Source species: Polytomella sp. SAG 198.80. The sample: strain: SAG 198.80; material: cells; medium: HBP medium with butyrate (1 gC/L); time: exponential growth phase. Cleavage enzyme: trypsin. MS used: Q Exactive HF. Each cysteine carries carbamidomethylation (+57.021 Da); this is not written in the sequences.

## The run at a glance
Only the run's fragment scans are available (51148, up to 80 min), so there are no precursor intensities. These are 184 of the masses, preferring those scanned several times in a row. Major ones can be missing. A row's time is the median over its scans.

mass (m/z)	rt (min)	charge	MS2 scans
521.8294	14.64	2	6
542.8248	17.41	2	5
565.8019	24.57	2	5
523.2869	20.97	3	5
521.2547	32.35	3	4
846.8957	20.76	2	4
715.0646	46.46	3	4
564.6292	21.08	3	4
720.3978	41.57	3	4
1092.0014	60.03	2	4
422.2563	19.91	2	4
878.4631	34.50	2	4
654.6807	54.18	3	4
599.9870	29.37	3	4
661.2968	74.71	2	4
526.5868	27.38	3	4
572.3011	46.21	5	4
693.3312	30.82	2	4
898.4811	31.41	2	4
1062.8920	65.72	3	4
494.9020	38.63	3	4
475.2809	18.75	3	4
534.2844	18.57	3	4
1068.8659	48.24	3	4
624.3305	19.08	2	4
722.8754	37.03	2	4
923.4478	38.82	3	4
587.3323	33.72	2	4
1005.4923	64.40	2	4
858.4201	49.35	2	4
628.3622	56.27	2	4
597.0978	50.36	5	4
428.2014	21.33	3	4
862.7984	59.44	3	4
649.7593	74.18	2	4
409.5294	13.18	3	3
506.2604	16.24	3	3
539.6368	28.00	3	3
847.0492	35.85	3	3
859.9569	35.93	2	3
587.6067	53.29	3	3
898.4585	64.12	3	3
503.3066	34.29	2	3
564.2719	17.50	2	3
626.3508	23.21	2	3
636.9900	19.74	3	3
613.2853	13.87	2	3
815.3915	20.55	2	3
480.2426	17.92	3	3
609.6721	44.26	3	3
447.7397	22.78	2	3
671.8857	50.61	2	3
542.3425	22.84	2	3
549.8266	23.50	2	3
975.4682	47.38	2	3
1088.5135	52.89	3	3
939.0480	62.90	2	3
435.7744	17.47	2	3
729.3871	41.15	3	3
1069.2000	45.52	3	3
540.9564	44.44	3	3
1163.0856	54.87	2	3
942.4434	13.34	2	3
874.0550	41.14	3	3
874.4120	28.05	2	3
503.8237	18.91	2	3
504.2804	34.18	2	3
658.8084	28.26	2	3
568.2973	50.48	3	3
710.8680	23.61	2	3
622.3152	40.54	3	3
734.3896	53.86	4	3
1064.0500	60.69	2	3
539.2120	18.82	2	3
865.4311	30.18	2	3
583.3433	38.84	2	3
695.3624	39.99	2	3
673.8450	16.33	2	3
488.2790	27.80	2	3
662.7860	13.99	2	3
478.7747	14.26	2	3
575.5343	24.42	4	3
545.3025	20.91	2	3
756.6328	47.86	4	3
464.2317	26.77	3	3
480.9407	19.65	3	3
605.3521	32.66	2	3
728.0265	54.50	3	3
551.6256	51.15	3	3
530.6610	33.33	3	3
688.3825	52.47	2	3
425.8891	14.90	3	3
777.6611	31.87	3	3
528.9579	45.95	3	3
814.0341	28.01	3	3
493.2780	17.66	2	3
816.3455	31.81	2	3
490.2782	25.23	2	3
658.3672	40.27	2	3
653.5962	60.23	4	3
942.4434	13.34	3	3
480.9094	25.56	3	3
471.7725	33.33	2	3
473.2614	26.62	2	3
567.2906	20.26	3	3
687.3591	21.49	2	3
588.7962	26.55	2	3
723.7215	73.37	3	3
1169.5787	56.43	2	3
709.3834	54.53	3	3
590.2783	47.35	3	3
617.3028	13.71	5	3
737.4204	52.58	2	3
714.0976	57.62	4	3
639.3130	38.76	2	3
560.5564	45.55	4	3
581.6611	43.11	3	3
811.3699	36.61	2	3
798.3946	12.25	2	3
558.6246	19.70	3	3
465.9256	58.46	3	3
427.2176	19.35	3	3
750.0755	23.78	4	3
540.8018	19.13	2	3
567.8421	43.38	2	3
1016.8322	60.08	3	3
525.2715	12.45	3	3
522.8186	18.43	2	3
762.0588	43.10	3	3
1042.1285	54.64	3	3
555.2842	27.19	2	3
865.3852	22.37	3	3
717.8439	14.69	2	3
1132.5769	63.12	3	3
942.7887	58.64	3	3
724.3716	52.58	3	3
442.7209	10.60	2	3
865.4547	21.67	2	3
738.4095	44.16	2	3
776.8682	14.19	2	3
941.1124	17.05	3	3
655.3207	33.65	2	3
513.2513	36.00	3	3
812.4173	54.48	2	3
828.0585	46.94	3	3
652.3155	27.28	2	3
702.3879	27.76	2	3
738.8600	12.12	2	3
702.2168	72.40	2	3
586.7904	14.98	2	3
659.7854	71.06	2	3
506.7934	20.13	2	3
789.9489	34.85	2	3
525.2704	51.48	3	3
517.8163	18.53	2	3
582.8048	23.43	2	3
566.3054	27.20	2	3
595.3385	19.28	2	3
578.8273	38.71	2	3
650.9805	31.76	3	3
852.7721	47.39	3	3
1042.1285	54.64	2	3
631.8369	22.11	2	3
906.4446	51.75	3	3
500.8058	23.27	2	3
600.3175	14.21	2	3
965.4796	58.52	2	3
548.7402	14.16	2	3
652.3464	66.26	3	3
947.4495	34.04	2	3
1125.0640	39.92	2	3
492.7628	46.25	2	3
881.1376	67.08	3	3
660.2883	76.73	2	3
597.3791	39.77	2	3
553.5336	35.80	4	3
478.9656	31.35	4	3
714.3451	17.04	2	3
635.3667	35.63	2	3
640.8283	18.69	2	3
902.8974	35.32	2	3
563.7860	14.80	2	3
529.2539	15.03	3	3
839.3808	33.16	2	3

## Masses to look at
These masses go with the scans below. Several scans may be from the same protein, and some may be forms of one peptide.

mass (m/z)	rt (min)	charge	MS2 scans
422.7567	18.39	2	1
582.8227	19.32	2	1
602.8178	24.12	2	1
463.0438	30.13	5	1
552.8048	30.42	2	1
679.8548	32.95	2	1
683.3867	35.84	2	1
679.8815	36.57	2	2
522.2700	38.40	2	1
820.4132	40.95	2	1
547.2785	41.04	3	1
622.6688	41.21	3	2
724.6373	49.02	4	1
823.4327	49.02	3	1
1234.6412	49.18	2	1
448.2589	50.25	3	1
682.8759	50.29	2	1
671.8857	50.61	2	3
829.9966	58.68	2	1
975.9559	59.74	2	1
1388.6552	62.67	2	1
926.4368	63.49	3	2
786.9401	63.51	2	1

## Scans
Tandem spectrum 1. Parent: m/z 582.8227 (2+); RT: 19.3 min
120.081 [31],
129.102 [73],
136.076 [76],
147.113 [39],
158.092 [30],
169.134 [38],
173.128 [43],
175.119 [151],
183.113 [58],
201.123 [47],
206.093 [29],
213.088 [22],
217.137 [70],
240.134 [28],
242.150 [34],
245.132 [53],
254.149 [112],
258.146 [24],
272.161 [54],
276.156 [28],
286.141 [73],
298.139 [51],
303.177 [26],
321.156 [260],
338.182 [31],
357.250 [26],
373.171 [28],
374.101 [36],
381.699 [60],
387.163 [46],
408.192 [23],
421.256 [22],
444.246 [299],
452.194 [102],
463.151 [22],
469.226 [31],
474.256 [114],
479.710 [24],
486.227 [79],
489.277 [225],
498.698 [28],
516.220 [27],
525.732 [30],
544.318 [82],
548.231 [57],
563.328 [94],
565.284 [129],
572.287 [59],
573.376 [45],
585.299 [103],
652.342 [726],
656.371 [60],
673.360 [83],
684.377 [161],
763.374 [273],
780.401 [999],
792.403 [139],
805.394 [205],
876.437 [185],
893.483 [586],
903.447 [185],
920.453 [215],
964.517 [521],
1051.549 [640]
Fragment matches: y1 175.12, y2 303.18, y4 489.28, y5 652.34, y6 780.40, y7 893.48, y8 964.52, y9 1051.55, b2 201.12, b3 272.16, y1-17 158.09, y6-17 763.37, y6-18(2+) 381.70, y8-17(2+) 474.26, b2-18 183.11, b3-18 254.15, a2 173.13, int LQ 242.15, immonium Y 136.08
Best candidate: LSALQYSVQR
P(correct): 0.99
From: ABC transporter domain-containing protein (PPAR00522_LOCUS1619, A0A7S0UKE2, Polytomella parva)
Apparently also in the isolation window: IMQNDAAVFR/2 at m/z 582.80, with b2 245.13, y3 421.26, y5 563.33, y7 792.40, y8 920.45

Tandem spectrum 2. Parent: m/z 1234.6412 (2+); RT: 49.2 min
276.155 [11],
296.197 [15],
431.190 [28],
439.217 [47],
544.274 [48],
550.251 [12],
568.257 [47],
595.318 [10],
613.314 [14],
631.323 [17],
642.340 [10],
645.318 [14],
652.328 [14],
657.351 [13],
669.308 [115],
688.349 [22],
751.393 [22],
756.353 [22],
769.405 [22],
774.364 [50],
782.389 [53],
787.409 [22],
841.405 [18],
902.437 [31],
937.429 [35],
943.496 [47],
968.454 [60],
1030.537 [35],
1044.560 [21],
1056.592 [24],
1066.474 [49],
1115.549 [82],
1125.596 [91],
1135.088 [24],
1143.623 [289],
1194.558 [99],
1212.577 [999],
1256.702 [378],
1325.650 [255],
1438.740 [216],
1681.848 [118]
Fragment matches: y2 276.16, y3 439.22, y4 568.26, y5 669.31, y6 782.39, y8 968.45, y10 1212.58, y11 1325.65, y12 1438.74, y14 1681.85, b6 631.32, b7 688.35, b8 787.41, b9 902.44, b10 1030.54, b11 1143.62, b12 1256.70, y4-18 550.25, y10-18 1194.56, b3-18 296.20, b6-18 613.31, b8-18 769.41, b11-18 1125.60, int PFGE 431.19, int PFGEI 544.27, int PFGEIT 645.32
Best candidate: VTLSTEGVDKIIPFGEITEYEK
P(correct): 0.99
From: Malate dehydrogenase (PPAR00522_LOCUS17819, A0A6U0Y689, Polytomella parva)

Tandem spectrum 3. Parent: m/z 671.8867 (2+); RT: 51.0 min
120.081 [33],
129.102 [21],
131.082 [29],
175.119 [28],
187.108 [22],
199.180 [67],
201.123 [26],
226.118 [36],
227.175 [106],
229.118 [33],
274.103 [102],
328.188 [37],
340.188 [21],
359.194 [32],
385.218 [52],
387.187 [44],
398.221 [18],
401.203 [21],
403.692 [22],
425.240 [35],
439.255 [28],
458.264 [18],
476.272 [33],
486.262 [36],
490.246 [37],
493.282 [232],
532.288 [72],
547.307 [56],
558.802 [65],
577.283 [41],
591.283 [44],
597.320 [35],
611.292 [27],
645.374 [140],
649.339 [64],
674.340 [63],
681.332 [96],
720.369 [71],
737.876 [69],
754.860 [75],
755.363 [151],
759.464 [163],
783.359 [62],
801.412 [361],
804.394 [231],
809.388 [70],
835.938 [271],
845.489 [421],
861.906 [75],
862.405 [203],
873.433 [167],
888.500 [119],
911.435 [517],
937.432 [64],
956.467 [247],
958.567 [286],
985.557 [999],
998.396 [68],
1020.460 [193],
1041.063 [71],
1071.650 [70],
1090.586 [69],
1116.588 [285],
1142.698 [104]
Fragment matches: y4 476.27, y5 547.31, y7 759.46, y8 888.50, y9 985.56, y9(2+) 493.28, y10 1116.59, y10(2+) 558.80, b2 227.18, y1-18 129.10, y4-18 458.26, a2 199.18, int PEL 340.19, int ASIE 401.20, int PELV 439.26, int PELVAS 597.32
Best candidate: LLMPELVASIEK
P(correct): 0.99
From: Malate dehydrogenase (PPAR00522_LOCUS17819, A0A6U0Y689, Polytomella parva)

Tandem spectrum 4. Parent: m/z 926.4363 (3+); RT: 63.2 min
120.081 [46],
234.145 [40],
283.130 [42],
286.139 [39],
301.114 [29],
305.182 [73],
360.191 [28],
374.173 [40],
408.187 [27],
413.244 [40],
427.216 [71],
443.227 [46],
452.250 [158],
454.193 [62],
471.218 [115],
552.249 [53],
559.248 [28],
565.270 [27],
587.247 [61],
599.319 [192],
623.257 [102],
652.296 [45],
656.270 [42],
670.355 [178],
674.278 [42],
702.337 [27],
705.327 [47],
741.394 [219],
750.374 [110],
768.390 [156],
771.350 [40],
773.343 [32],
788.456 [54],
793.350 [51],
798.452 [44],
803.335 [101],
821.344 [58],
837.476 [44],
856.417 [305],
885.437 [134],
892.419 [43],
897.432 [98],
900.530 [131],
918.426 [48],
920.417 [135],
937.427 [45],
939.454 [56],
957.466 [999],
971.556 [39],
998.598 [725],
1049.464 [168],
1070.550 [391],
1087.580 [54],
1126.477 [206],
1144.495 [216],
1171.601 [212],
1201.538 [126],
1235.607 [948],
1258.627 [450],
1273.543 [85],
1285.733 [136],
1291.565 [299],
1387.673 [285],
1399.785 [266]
Fragment matches: y2 234.15, y3 305.18, y4 452.25, y5 599.32, y6 670.36, y7 741.39, y8 856.42, y9 957.47, y10 1070.55, y11 1171.60, y12 1258.63, y13 1387.67, b3 286.14, b5 471.22, b8 768.39, b9 897.43, b11 1144.50, b12 1291.57, y9-18 939.45, b5-17 454.19, b7-17 652.30, b8-18 750.37, b11-18 1126.48, b12-18 1273.54, a5 443.23, int N[Deamidated]GQ 301.11, int PTVE 427.22, int PTVEC 587.25, int PTVECS 674.28, immonium F 120.08
Best candidate: GLN[Deamidated]GQPTVECSFVESTLTDAAFFASK
P(correct): 0.95
From: Malate dehydrogenase (PPAR00522_LOCUS17819, A0A6U0Y689, Polytomella parva)

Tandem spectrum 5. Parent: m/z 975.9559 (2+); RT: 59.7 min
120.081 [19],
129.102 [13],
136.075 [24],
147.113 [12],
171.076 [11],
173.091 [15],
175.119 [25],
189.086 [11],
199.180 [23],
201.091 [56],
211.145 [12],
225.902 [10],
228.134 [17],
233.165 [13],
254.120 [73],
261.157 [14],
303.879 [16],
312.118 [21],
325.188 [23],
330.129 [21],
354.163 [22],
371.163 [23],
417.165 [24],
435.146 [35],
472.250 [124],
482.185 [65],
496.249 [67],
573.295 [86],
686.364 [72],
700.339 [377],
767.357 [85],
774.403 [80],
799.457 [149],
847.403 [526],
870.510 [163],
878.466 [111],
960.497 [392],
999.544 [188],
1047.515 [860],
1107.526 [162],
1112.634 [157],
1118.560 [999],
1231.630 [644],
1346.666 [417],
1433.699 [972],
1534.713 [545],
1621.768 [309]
Fragment matches: y1 175.12, y4 496.25, y6 700.34, y7 847.40, y8 960.50, y9 1047.52, y10 1118.56, y11 1231.63, y12 1346.67, y13 1433.70, y15 1621.77, b3 330.13, b4 417.17, b3-18 312.12, a2 173.09, int ST-18 171.08, int ST 189.09, int LF-28 233.17, int LF 261.16, immonium F 120.08
Best candidate: EAESTSDLASLFGFSSFR
P(correct): 0.99
From: Uncharacterized protein (PPAR00522_LOCUS9282, A0A7S0UYZ8, Polytomella parva)

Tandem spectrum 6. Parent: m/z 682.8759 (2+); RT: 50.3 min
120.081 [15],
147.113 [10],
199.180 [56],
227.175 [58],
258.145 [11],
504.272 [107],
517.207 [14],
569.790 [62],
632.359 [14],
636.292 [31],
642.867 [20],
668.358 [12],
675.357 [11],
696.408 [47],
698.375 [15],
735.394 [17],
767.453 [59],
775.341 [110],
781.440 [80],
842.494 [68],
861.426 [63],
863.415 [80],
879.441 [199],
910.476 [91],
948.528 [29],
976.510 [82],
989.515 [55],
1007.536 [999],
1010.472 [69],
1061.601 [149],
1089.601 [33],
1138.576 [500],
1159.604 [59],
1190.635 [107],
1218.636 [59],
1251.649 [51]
Fragment matches: none made
Best candidate: not identified

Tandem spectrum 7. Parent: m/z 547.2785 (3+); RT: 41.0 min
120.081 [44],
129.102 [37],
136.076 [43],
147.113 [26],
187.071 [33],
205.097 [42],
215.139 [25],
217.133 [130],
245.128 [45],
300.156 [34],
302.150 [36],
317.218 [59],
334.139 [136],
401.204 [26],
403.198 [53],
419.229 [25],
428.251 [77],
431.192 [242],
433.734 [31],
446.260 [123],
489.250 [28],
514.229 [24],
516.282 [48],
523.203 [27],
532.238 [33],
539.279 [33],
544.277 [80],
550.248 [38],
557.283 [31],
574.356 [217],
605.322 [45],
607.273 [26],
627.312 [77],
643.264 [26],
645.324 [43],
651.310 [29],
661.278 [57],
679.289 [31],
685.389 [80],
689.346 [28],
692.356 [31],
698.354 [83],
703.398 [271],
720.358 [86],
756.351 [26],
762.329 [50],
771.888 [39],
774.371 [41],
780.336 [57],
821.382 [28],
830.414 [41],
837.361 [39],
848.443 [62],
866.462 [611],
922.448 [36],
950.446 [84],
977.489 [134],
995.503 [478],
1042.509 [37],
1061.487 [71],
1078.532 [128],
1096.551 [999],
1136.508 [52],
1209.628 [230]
Fragment matches: y1 147.11, y3 317.22, y4 446.26, y5 574.36, y6 703.40, y7 866.46, y7(2+) 433.73, y8 995.50, y9 1096.55, y10 1209.63, y10(2+) 605.32, y12(2+) 698.35, y13(2+) 771.89, b2 245.13, b3 302.15, b4 431.19, b5 544.28, b6 645.32, b7 774.37, y1-18 129.10, y4-18 428.25, y6-18 685.39, y7-18 848.44, y8-18 977.49, y8-18(2+) 489.25, y9-18 1078.53, y12-18(2+) 689.35, b6-18 627.31, b7-18 756.35, a2 217.13, a4 403.20, a5 516.28, int GE 187.07, int FG 205.10, int IT 215.14, int GEI 300.16, int FGE 334.14, int GEIT 401.20, int TEYE 523.20, int EYEK 550.25, immonium F 120.08, immonium Y 136.08
Best candidate: PFGEITEYEKEGLK
P(correct): 0.99
From: Malate dehydrogenase (PPAR00522_LOCUS17819, A0A6U0Y689, Polytomella parva)

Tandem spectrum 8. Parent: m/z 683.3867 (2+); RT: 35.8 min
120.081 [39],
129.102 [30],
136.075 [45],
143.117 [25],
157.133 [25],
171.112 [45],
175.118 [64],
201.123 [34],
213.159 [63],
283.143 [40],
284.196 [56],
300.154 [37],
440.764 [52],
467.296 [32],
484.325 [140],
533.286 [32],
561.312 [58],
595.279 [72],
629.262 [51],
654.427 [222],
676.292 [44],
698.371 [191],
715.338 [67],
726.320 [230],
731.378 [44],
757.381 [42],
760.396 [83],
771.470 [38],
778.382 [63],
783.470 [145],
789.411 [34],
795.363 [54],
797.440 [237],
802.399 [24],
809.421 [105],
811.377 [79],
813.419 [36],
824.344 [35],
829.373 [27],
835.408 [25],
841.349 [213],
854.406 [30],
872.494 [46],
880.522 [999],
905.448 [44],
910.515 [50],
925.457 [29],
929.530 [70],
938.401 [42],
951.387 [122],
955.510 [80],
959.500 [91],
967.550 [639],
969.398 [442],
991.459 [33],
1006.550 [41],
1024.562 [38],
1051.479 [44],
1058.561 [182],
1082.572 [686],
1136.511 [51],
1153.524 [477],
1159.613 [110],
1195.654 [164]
Fragment matches: y1 175.12, y4 484.33, y6 654.43, y7 783.47, y8 880.52, y8(2+) 440.76, y9 967.55, y10 1082.57, y11 1195.65, b2 171.11, b3 284.20, y4-17 467.30, a2 143.12, int ALD 300.15
Best candidate: VALDSPEGLPLVR
P(correct): 0.99
From: ABC transporter domain-containing protein (PPAR00522_LOCUS1619, A0A7S0UKE2, Polytomella parva)
Apparently also in the isolation window: VLAIQDMGFSER/2 at m/z 683.34, with b2 213.16, y5 595.28, y6 726.32, y7 841.35, y10 1153.52

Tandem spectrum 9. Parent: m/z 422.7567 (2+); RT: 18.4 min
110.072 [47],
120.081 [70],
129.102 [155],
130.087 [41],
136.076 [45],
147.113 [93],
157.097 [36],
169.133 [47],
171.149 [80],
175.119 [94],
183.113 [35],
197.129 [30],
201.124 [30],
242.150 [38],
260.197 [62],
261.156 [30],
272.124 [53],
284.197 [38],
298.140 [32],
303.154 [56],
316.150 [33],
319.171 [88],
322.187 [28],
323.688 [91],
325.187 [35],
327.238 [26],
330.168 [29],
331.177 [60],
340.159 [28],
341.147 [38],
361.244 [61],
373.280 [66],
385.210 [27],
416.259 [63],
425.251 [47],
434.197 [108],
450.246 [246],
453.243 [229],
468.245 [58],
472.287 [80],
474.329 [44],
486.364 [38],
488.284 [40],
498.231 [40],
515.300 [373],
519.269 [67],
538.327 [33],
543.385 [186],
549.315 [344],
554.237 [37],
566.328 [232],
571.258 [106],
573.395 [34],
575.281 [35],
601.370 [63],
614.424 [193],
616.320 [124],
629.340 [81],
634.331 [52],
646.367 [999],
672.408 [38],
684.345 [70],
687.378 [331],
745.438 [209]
Fragment matches: y1 147.11, y2 260.20, y3 361.24, y4 474.33, y5 573.40, y7 745.44, b2 157.10, b3 272.12, y1-17 130.09, a2 129.10
Best candidate: VGDVITIK
P(correct): 0.90
From: Elongation factor P (PPAR00522_LOCUS17136, A0A7S0YMX5, Polytomella parva)

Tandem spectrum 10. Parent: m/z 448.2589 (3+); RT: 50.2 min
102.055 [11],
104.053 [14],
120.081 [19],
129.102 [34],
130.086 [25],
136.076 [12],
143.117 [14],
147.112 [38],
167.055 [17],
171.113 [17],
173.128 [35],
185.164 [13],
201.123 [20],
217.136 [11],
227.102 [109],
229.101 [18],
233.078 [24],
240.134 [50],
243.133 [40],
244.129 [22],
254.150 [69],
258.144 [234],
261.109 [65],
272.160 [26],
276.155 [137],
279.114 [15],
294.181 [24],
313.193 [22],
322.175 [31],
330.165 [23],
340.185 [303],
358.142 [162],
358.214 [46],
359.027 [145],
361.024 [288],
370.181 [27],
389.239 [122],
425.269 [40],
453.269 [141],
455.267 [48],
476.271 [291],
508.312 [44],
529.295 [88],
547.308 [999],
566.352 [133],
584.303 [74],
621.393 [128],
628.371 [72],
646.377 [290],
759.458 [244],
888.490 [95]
Same neutral mass as scan 3, in a different charge state. Shared peaks include scan 3's y4, y5, y7 and y8.
Fragment matches: y1 147.11, y2 276.16, y3 389.24, y4 476.27, y5 547.31, y6 646.38, y7 759.46, y8 888.49, b3 358.21, b4 455.27, b5 584.30, y1-18 129.10, y1-17 130.09, y2-18 258.14, y5-18 529.30, y6-18 628.37, int VA-28 143.12, int VA 171.11, int SI-28 173.13, int SI 201.12, int PE 227.10, int MP 229.10, int EL 243.13, int ASI-18 254.15, int ASI 272.16, int PEL-18 322.18, int SIE 330.17, int PEL 340.19, int MPE 358.14, immonium E 102.06, immonium M 104.05
Best candidate: LLMPELVASIEK
P(correct): 0.99
From: Malate dehydrogenase (PPAR00522_LOCUS17819, A0A6U0Y689, Polytomella parva)

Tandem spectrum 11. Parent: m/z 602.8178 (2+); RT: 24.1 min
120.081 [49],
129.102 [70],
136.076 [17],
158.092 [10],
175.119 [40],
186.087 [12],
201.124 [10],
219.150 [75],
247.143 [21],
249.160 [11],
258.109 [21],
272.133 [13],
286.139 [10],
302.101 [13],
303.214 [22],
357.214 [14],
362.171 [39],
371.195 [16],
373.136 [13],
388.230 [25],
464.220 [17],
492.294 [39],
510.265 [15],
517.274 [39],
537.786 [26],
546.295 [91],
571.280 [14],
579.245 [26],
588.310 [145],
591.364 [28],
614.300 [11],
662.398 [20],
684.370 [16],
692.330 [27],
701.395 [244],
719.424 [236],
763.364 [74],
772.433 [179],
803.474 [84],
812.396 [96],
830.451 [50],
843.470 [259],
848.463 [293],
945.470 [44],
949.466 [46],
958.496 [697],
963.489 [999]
Fragment matches: y1 175.12, y3 388.23, y4 517.27, y5 588.31, y6 701.40, y7 772.43, y8 843.47, y9 958.50, b2 247.14, b3 362.17, y1-17 158.09, y2-17 272.13, y5-17 571.28, y6-17 684.37, a2 219.15, int DAA 258.11, int VDA 286.14, int DAAL 371.20, immonium F 120.08
Best candidate: FVDAALAEVNR
P(correct): 0.99
From: Ribosome-recycling factor, chloroplastic (PPAR00522_LOCUS22294, A0A7S0YU57, Polytomella parva)

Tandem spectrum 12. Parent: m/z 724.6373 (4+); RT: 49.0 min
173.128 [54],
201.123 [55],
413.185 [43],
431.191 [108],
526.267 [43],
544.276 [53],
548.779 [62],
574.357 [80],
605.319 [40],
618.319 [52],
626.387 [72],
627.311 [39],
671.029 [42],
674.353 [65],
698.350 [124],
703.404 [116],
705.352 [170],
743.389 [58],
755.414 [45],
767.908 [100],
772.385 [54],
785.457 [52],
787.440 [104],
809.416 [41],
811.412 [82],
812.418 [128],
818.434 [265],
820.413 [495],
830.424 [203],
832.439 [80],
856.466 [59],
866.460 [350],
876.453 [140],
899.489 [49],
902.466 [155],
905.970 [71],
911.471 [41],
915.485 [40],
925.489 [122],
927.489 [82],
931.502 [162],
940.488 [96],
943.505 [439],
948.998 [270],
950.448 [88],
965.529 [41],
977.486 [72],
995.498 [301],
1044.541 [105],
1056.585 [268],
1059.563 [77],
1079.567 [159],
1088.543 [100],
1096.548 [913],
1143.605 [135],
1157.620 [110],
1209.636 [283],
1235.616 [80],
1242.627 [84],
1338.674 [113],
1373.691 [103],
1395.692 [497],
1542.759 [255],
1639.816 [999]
Compared with scan 2, this peptide measures about 427.25 Da heavier. Shared peaks include that scan's b11. Moved by the same mass: scan 2's y2 to 703.40 (y6 here), y3 to 866.46 (y7 here), y4 to 995.50 (y8 here), y5 to 1096.55 (y9 here), y6 to 1209.64 (y10 here).
Fragment matches: y5 574.36, y6 703.40, y7 866.46, y8 995.50, y9 1096.55, y9(2+) 548.78, y10 1209.64, y10(2+) 605.32, y11 1338.67, y12 1395.69, y12(2+) 698.35, y13 1542.76, y14 1639.82, y14(2+) 820.41, y22(3+) 832.44, b2 201.12, b11 1143.61, y8-18 977.49, y14-18(2+) 811.41, b20-17(2+) 1088.54, a2 173.13, int PFGE 431.19, int PFGEI 544.28
Best candidate: VTLSTEGVDKIIPFGEITEYEKEGLK
P(correct): 0.99
From: Malate dehydrogenase (PPAR00522_LOCUS17819, A0A6U0Y689, Polytomella parva)

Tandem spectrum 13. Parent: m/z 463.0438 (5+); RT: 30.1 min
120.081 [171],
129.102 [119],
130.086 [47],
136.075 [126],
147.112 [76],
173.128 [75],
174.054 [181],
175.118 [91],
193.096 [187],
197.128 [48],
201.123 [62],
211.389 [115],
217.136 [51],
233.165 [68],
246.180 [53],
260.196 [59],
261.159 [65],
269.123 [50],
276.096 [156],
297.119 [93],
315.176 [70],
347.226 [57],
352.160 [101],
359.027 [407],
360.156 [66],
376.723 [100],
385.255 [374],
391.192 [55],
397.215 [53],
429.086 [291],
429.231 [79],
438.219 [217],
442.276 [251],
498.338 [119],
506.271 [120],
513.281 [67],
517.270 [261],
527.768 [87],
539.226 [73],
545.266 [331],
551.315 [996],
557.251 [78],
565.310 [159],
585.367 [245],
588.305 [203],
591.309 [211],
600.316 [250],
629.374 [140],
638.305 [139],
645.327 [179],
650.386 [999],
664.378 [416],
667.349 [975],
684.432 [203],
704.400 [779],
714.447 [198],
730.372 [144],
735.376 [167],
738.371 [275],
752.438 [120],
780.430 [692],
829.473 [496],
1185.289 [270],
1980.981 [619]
Fragment matches: y1 147.11, y5 591.31, y6 738.37, y7(2+) 438.22, y9(2+) 545.27, y11(2+) 645.33, y16(3+) 600.32, b3 315.18, b5 513.28, b7 667.35, b8 780.43, y1-18 129.10, y1-17 130.09, a8 752.44, int DVH 352.16, immonium F 120.08
Best candidate: TGRPTPGLLESIDVHFSDNKK
P(correct): 0.99
From: Ribosome-recycling factor, chloroplastic (PPAR00522_LOCUS22294, A0A7S0YU57, Polytomella parva)

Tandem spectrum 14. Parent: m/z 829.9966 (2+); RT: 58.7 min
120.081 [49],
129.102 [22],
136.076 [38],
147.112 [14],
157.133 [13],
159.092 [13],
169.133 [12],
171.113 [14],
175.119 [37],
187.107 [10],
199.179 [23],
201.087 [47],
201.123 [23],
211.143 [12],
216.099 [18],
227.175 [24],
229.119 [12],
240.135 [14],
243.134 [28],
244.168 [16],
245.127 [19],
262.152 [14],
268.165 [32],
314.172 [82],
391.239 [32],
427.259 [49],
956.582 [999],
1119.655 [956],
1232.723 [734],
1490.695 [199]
Fragment matches: y1 175.12, y2 262.15, y9 956.58, y10 1119.66, b2 201.09, b3 314.17, b4 427.26, y2-17 245.13, int GI 171.11, int IL-28 199.18, int LS 201.12, int IL 227.18, immonium Y 136.08
Best candidate: EAILLYGQGILLLSR
P(correct): 0.99
From: ABC transporter domain-containing protein (PPAR00522_LOCUS1619, A0A7S0UKE2, Polytomella parva)

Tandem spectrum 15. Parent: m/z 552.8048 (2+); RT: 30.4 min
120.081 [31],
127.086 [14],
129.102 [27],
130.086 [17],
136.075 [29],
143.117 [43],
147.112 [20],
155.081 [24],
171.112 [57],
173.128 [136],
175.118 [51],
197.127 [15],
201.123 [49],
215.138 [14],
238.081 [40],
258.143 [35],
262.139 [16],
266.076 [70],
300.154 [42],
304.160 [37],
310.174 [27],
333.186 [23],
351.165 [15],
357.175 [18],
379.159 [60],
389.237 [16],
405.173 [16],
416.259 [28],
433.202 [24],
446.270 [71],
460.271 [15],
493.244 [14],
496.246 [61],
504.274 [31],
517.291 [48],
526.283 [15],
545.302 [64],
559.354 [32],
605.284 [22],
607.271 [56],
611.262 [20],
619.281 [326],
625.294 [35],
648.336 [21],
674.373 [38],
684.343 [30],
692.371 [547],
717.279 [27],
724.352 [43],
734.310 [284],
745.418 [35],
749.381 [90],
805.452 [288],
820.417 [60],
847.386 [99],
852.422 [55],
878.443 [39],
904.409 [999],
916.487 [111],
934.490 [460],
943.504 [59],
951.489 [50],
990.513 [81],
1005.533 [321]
Fragment matches: y1 175.12, y3 416.26, y4 545.30, y5 692.37, y6 805.45, y7 934.49, y8 1005.53, b2 171.11, b3 300.15, y7-18 916.49, a2 143.12, int FEQ 405.17, immonium F 120.08
Best candidate: VAEIFEQIR
P(correct): 0.99
From: ABC transporter domain-containing protein (PPAR00522_LOCUS1619, A0A7S0UKE2, Polytomella parva)

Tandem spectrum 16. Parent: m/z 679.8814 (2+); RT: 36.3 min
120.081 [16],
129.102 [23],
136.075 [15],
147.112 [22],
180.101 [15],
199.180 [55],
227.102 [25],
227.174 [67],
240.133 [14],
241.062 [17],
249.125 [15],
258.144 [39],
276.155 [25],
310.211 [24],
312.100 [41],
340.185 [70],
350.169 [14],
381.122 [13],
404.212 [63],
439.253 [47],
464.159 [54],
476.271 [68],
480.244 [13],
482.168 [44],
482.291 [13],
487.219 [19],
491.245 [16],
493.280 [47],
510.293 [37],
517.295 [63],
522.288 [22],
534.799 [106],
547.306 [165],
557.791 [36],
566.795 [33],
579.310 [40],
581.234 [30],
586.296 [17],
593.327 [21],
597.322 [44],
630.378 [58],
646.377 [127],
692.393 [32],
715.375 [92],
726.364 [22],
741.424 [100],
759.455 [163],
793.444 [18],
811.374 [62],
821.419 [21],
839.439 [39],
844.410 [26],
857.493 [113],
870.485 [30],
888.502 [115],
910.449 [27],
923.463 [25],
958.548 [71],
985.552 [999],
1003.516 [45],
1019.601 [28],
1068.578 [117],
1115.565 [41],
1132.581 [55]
Relative to scan 3, this peptide measures about 15.99 Da heavier. Recurring here: scan 3's b2, y4, y5, y7, y8, y9 and y9(2+). Shifted by that mass, divided by the ion's charge: scan 3's y10 to 1132.58, y10(2+) to 566.80.
Fragment matches: y1 147.11, y2 276.16, y4 476.27, y5 547.31, y6 646.38, y7 759.46, y8 888.50, y9 985.55, y9(2+) 493.28, y10 1132.58, y10(2+) 566.80, b2 227.17, y1-18 129.10, y2-18 258.14, y8-18 870.49, y10-17 1115.57, y10-64(2+) 534.80, y10-18(2+) 557.79, b3-64 310.21, a2 199.18, int PE 227.10, int PEL 340.19, int PELV 439.25, int LM[Oxidation]PE 487.22, int PELVA 510.29, int PELVAS 597.32
Best candidate: LLM[Oxidation]PELVASIEK
P(correct): 0.99
From: Malate dehydrogenase (PPAR00522_LOCUS17819, A0A6U0Y689, Polytomella parva)

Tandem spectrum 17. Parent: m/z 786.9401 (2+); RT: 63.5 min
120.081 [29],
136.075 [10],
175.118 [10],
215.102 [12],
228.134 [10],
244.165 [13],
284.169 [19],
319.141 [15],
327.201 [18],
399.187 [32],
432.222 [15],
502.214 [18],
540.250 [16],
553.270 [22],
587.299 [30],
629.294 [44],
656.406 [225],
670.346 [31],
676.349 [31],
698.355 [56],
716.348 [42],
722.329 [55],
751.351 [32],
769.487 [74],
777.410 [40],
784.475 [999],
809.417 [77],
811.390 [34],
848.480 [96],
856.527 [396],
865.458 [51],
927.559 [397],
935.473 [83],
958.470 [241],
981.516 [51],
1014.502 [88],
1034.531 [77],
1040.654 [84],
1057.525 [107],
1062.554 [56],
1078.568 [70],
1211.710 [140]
Fragment matches: y1 175.12, y6 656.41, y7 769.49, y8 856.53, y9 927.56, y10 1040.65, y12 1211.71, b2 215.10, b6-17 629.29, int FGN 319.14, int FGNL 432.22, immonium F 120.08
Best candidate: DVFGNLASLPSLLAR
P(correct): 0.99
From: Uncharacterized protein (PPAR00522_LOCUS9282, A0A7S0UYZ8, Polytomella parva)

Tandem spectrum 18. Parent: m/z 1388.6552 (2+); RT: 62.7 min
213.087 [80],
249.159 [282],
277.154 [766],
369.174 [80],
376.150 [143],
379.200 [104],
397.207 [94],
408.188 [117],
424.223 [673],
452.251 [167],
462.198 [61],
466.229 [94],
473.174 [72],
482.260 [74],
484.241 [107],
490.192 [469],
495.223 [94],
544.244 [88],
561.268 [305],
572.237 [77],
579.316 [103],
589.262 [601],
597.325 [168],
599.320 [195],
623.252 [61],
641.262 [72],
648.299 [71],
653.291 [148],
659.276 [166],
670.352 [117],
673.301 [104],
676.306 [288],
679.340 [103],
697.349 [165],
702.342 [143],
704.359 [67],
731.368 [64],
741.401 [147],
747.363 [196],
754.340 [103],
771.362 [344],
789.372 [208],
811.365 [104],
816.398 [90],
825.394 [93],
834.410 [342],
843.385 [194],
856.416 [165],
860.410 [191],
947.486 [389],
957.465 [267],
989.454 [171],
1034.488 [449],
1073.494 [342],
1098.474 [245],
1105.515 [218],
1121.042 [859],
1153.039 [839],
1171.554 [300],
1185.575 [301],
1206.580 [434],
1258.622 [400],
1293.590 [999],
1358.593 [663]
Against scan 4, the neutral mass is about 0.99 Da lighter. Shared peaks include scan 4's y4, y5, y6, y7, y8, y9 and y12.
Fragment matches: y4 452.25, y5 599.32, y6 670.35, y7 741.40, y8 856.42, y9 957.47, y12 1258.62, y20(2+) 1105.52
Best candidate: GLNGQPTVECSFVESTLTDAAFFASK
P(correct): 0.90
From: Malate dehydrogenase (PPAR00522_LOCUS17819, A0A6U0Y689, Polytomella parva)

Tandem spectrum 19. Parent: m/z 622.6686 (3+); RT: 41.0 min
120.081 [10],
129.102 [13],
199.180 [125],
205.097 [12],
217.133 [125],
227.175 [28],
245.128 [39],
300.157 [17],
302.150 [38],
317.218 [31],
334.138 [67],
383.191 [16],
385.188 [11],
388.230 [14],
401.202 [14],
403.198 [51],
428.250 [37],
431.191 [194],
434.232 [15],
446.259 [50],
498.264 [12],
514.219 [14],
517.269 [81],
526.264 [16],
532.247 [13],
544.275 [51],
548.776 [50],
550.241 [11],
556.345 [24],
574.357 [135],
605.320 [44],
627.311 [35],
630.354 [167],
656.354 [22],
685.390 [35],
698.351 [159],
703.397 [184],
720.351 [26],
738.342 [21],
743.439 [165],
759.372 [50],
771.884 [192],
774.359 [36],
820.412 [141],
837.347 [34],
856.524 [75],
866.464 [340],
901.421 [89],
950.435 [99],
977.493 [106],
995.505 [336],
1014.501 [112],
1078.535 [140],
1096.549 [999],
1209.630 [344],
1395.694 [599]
Relative to scan 7, this peptide measures about 226.17 Da heavier. Shared peaks include that scan's y6, y7, y8, y9, y10, y10(2+), y12(2+) and y13(2+).
Fragment matches: y3 317.22, y4 446.26, y5 574.36, y6 703.40, y7 866.46, y8 995.51, y9 1096.55, y9(2+) 548.78, y10 1209.63, y10(2+) 605.32, y12 1395.69, y12(2+) 698.35, y13(2+) 771.88, y14(2+) 820.41, b2 227.18, y1-18 129.10, y4-18 428.25, y5-18 556.35, y6-18 685.39, y8-18 977.49, y9-18 1078.54, a2 199.18, int FG 205.10, int PF-28 217.13, int PF 245.13, int GEI 300.16, int PFG 302.15, int FGE 334.14, int GEIT 401.20, int PFGE 431.19, int PFGEI 544.28, immonium F 120.08
Best candidate: IIPFGEITEYEKEGLK
P(correct): 0.99
From: Malate dehydrogenase (PPAR00522_LOCUS17819, A0A6U0Y689, Polytomella parva)

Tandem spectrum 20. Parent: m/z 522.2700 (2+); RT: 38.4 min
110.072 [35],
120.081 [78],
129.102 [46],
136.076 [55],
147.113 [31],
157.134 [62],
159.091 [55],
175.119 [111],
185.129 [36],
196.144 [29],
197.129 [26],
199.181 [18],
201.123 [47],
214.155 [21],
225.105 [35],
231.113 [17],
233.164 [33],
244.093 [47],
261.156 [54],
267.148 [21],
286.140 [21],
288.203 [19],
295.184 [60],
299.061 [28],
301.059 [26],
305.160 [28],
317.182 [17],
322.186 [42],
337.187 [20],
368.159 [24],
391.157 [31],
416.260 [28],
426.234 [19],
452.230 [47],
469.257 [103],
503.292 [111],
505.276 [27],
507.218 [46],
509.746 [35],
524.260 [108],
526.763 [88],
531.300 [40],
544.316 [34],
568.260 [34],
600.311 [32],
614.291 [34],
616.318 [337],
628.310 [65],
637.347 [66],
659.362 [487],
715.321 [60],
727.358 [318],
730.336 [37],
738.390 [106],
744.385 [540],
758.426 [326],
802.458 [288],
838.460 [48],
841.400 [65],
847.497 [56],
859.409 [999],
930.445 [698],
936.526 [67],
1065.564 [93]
Fragment matches: y1 175.12, y2 322.19, y3 469.26, y4 616.32, y5 744.39, y6 859.41, y7 930.45, b2 185.13, y2-17 305.16, y3-17 452.23, y5-17 727.36, y6-18 841.40, a2 157.13, int DQ 244.09, immonium F 120.08
Best candidate: LADQFFFR
P(correct): 0.99
From: Uncharacterized protein (PPAR00522_LOCUS9866, A0A7S0UZE5, Polytomella parva)

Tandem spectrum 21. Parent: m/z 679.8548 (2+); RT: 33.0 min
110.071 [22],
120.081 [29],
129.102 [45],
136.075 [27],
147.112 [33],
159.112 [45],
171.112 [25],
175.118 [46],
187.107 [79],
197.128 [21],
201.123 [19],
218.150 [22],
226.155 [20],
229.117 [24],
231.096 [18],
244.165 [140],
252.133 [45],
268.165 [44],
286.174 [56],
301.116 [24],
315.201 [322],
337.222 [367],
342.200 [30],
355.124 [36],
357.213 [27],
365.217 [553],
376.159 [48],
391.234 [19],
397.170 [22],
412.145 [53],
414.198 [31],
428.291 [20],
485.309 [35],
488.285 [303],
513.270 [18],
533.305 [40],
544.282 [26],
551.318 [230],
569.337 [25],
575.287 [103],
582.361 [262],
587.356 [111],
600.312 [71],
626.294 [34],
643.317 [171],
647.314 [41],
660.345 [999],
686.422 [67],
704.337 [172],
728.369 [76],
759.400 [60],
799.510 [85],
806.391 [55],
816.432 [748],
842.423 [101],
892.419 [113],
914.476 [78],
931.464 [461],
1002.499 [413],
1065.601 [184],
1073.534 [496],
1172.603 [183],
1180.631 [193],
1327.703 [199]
Fragment matches: y1 147.11, y2 244.17, y3 391.23, y4 488.29, y5 587.36, y6 686.42, y7 799.51, y1-18 129.10, y2-18 226.16, b3-18 355.12, b4-18 412.15, a2 231.10, immonium F 120.08
Best candidate: EENGEIVVPFPK via the M+1 peak
P(correct): 0.90
From: Ribosome-recycling factor, chloroplastic (PPAR00522_LOCUS22294, A0A7S0YU57, Polytomella parva)

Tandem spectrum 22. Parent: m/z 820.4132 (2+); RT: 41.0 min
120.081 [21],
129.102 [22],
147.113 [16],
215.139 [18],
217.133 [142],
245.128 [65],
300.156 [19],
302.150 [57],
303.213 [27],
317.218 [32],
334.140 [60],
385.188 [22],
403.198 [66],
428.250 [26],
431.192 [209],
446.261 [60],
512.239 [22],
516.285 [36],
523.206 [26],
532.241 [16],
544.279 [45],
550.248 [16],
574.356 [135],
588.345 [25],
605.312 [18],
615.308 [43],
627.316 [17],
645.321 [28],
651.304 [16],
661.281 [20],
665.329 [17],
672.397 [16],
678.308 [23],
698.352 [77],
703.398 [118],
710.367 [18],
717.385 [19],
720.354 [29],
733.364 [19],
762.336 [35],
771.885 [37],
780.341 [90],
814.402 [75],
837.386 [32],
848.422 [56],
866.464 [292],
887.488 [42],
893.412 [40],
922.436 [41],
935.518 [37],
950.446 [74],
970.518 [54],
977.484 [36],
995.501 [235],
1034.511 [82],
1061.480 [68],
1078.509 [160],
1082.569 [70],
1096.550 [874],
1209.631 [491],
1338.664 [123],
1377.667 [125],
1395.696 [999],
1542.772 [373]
The same neutral mass as scan 7, in a different charge state and at about the same time. Shared peaks include scan 7's y5, y6, y7, y8, y9, y10, y12(2+) and y13(2+).
Fragment matches: y1 147.11, y3 317.22, y4 446.26, y5 574.36, y6 703.40, y7 866.46, y8 995.50, y9 1096.55, y10 1209.63, y11 1338.66, y12 1395.70, y12(2+) 698.35, y13 1542.77, y13(2+) 771.89, b2 245.13, b3 302.15, b4 431.19, b5 544.28, b6 645.32, y1-18 129.10, y4-18 428.25, y8-18 977.48, b6-18 627.32, a2 217.13, a4 403.20, a5 516.29, int IT 215.14, int GEI 300.16, int FGE 334.14, int TEYE 523.21, int EYEK 550.25, immonium F 120.08
Best candidate: PFGEITEYEKEGLK
P(correct): 0.99
From: Malate dehydrogenase (PPAR00522_LOCUS17819, A0A6U0Y689, Polytomella parva)

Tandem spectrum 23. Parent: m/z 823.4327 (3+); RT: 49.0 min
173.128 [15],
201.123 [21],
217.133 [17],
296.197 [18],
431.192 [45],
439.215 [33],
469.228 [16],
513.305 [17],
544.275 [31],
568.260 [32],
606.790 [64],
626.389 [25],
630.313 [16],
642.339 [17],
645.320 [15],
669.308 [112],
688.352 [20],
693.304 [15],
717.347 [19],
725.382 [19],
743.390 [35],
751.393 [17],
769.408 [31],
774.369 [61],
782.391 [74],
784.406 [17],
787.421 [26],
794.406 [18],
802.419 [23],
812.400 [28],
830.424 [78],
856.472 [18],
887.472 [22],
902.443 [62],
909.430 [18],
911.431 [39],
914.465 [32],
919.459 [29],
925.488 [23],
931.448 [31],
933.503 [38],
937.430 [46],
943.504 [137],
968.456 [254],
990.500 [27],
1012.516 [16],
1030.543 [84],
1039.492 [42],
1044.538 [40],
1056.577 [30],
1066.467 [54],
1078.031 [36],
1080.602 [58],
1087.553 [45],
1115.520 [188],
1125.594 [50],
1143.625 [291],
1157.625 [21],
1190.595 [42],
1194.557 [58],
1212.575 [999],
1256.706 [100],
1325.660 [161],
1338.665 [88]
Same neutral mass as scan 2, in a different charge state and at about the same time. The peaks in common include that scan's b12, y3, y4, y5, y6, y8, y10 and y11.
Fragment matches: y3 439.22, y4 568.26, y5 669.31, y6 782.39, y7 911.43, y8 968.46, y9 1115.52, y10 1212.58, y10(2+) 606.79, y11 1325.66, y19(2+) 1078.03, b2 201.12, b7 688.35, b8 787.42, b9 902.44, b10 1030.54, b11 1143.63, b12 1256.71, y10-18 1194.56, b3-18 296.20, b8-18 769.41, a2 173.13, int PFGE 431.19, int PFGEI 544.28, int PFGEIT 645.32
Best candidate: VTLSTEGVDKIIPFGEITEYEK
P(correct): 0.99
From: Malate dehydrogenase (PPAR00522_LOCUS17819, A0A6U0Y689, Polytomella parva)

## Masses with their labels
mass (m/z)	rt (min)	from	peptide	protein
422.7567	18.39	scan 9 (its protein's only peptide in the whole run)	VGDVITIK	Elongation factor P (A0A7S0YMX5) (rests on one peptide)
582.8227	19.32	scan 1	LSALQYSVQR	ABC transporter domain-containing protein (A0A7S0UKE2)
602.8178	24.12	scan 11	FVDAALAEVNR	Ribosome-recycling factor, chloroplastic (A0A7S0YU57)
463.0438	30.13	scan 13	TGRPTPGLLESIDVHFSDNKK	Ribosome-recycling factor, chloroplastic (A0A7S0YU57)
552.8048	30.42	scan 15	VAEIFEQIR	ABC transporter domain-containing protein (A0A7S0UKE2)
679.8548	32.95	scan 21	EENGEIVVPFPK via the M+1 peak	Ribosome-recycling factor, chloroplastic (A0A7S0YU57)
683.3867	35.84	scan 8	VALDSPEGLPLVR	ABC transporter domain-containing protein (A0A7S0UKE2)
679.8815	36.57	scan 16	LLM[Oxidation]PELVASIEK	Malate dehydrogenase (A0A6U0Y689)
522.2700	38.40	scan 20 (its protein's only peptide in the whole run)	LADQFFFR	Uncharacterized protein (A0A7S0UZE5) (rests on one peptide)
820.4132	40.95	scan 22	PFGEITEYEKEGLK	Malate dehydrogenase (A0A6U0Y689)
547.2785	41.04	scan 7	PFGEITEYEKEGLK	Malate dehydrogenase (A0A6U0Y689)
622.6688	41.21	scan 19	IIPFGEITEYEKEGLK	Malate dehydrogenase (A0A6U0Y689)
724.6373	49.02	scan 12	VTLSTEGVDKIIPFGEITEYEKEGLK	Malate dehydrogenase (A0A6U0Y689)
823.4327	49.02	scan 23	VTLSTEGVDKIIPFGEITEYEK	Malate dehydrogenase (A0A6U0Y689)
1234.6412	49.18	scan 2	VTLSTEGVDKIIPFGEITEYEK	Malate dehydrogenase (A0A6U0Y689)
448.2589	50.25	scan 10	LLMPELVASIEK	Malate dehydrogenase (A0A6U0Y689)
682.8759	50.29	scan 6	unlabelled	-
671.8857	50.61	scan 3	LLMPELVASIEK	Malate dehydrogenase (A0A6U0Y689)
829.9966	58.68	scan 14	EAILLYGQGILLLSR	ABC transporter domain-containing protein (A0A7S0UKE2)
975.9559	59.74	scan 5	EAESTSDLASLFGFSSFR	Uncharacterized protein (A0A7S0UYZ8)
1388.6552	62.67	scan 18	GLNGQPTVECSFVESTLTDAAFFASK	Malate dehydrogenase (A0A6U0Y689)
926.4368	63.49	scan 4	GLN[Deamidated]GQPTVECSFVESTLTDAAFFASK	Malate dehydrogenase (A0A6U0Y689)
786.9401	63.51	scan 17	DVFGNLASLPSLLAR	Uncharacterized protein (A0A7S0UYZ8)

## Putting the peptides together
- Scans 1, 8, 14 and 15: 4 peptides of ABC transporter domain-containing protein (PPAR00522_LOCUS1619, A0A7S0UKE2, Polytomella parva). These scans cover residues 91-105, 315-324, 399-407 and 484-496 of its 732 residues.
- Scans 2, 3, 4, 7, 10, 12, 16, 18, 19, 22 and 23: 6 peptides of Malate dehydrogenase (PPAR00522_LOCUS17819, A0A6U0Y689, Polytomella parva). These scans cover residues 264-327 of its 335 residues.
- Scans 5 and 17: 2 peptides of Uncharacterized protein (PPAR00522_LOCUS9282, A0A7S0UYZ8, Polytomella parva). These scans cover residues 149-181 of its 234 residues.
- Scans 11, 13 and 21: 3 peptides of Ribosome-recycling factor, chloroplastic (PPAR00522_LOCUS22294, A0A7S0YU57, Polytomella parva). These scans cover residues 178-198, 245-256 and 311-321 of its 334 residues.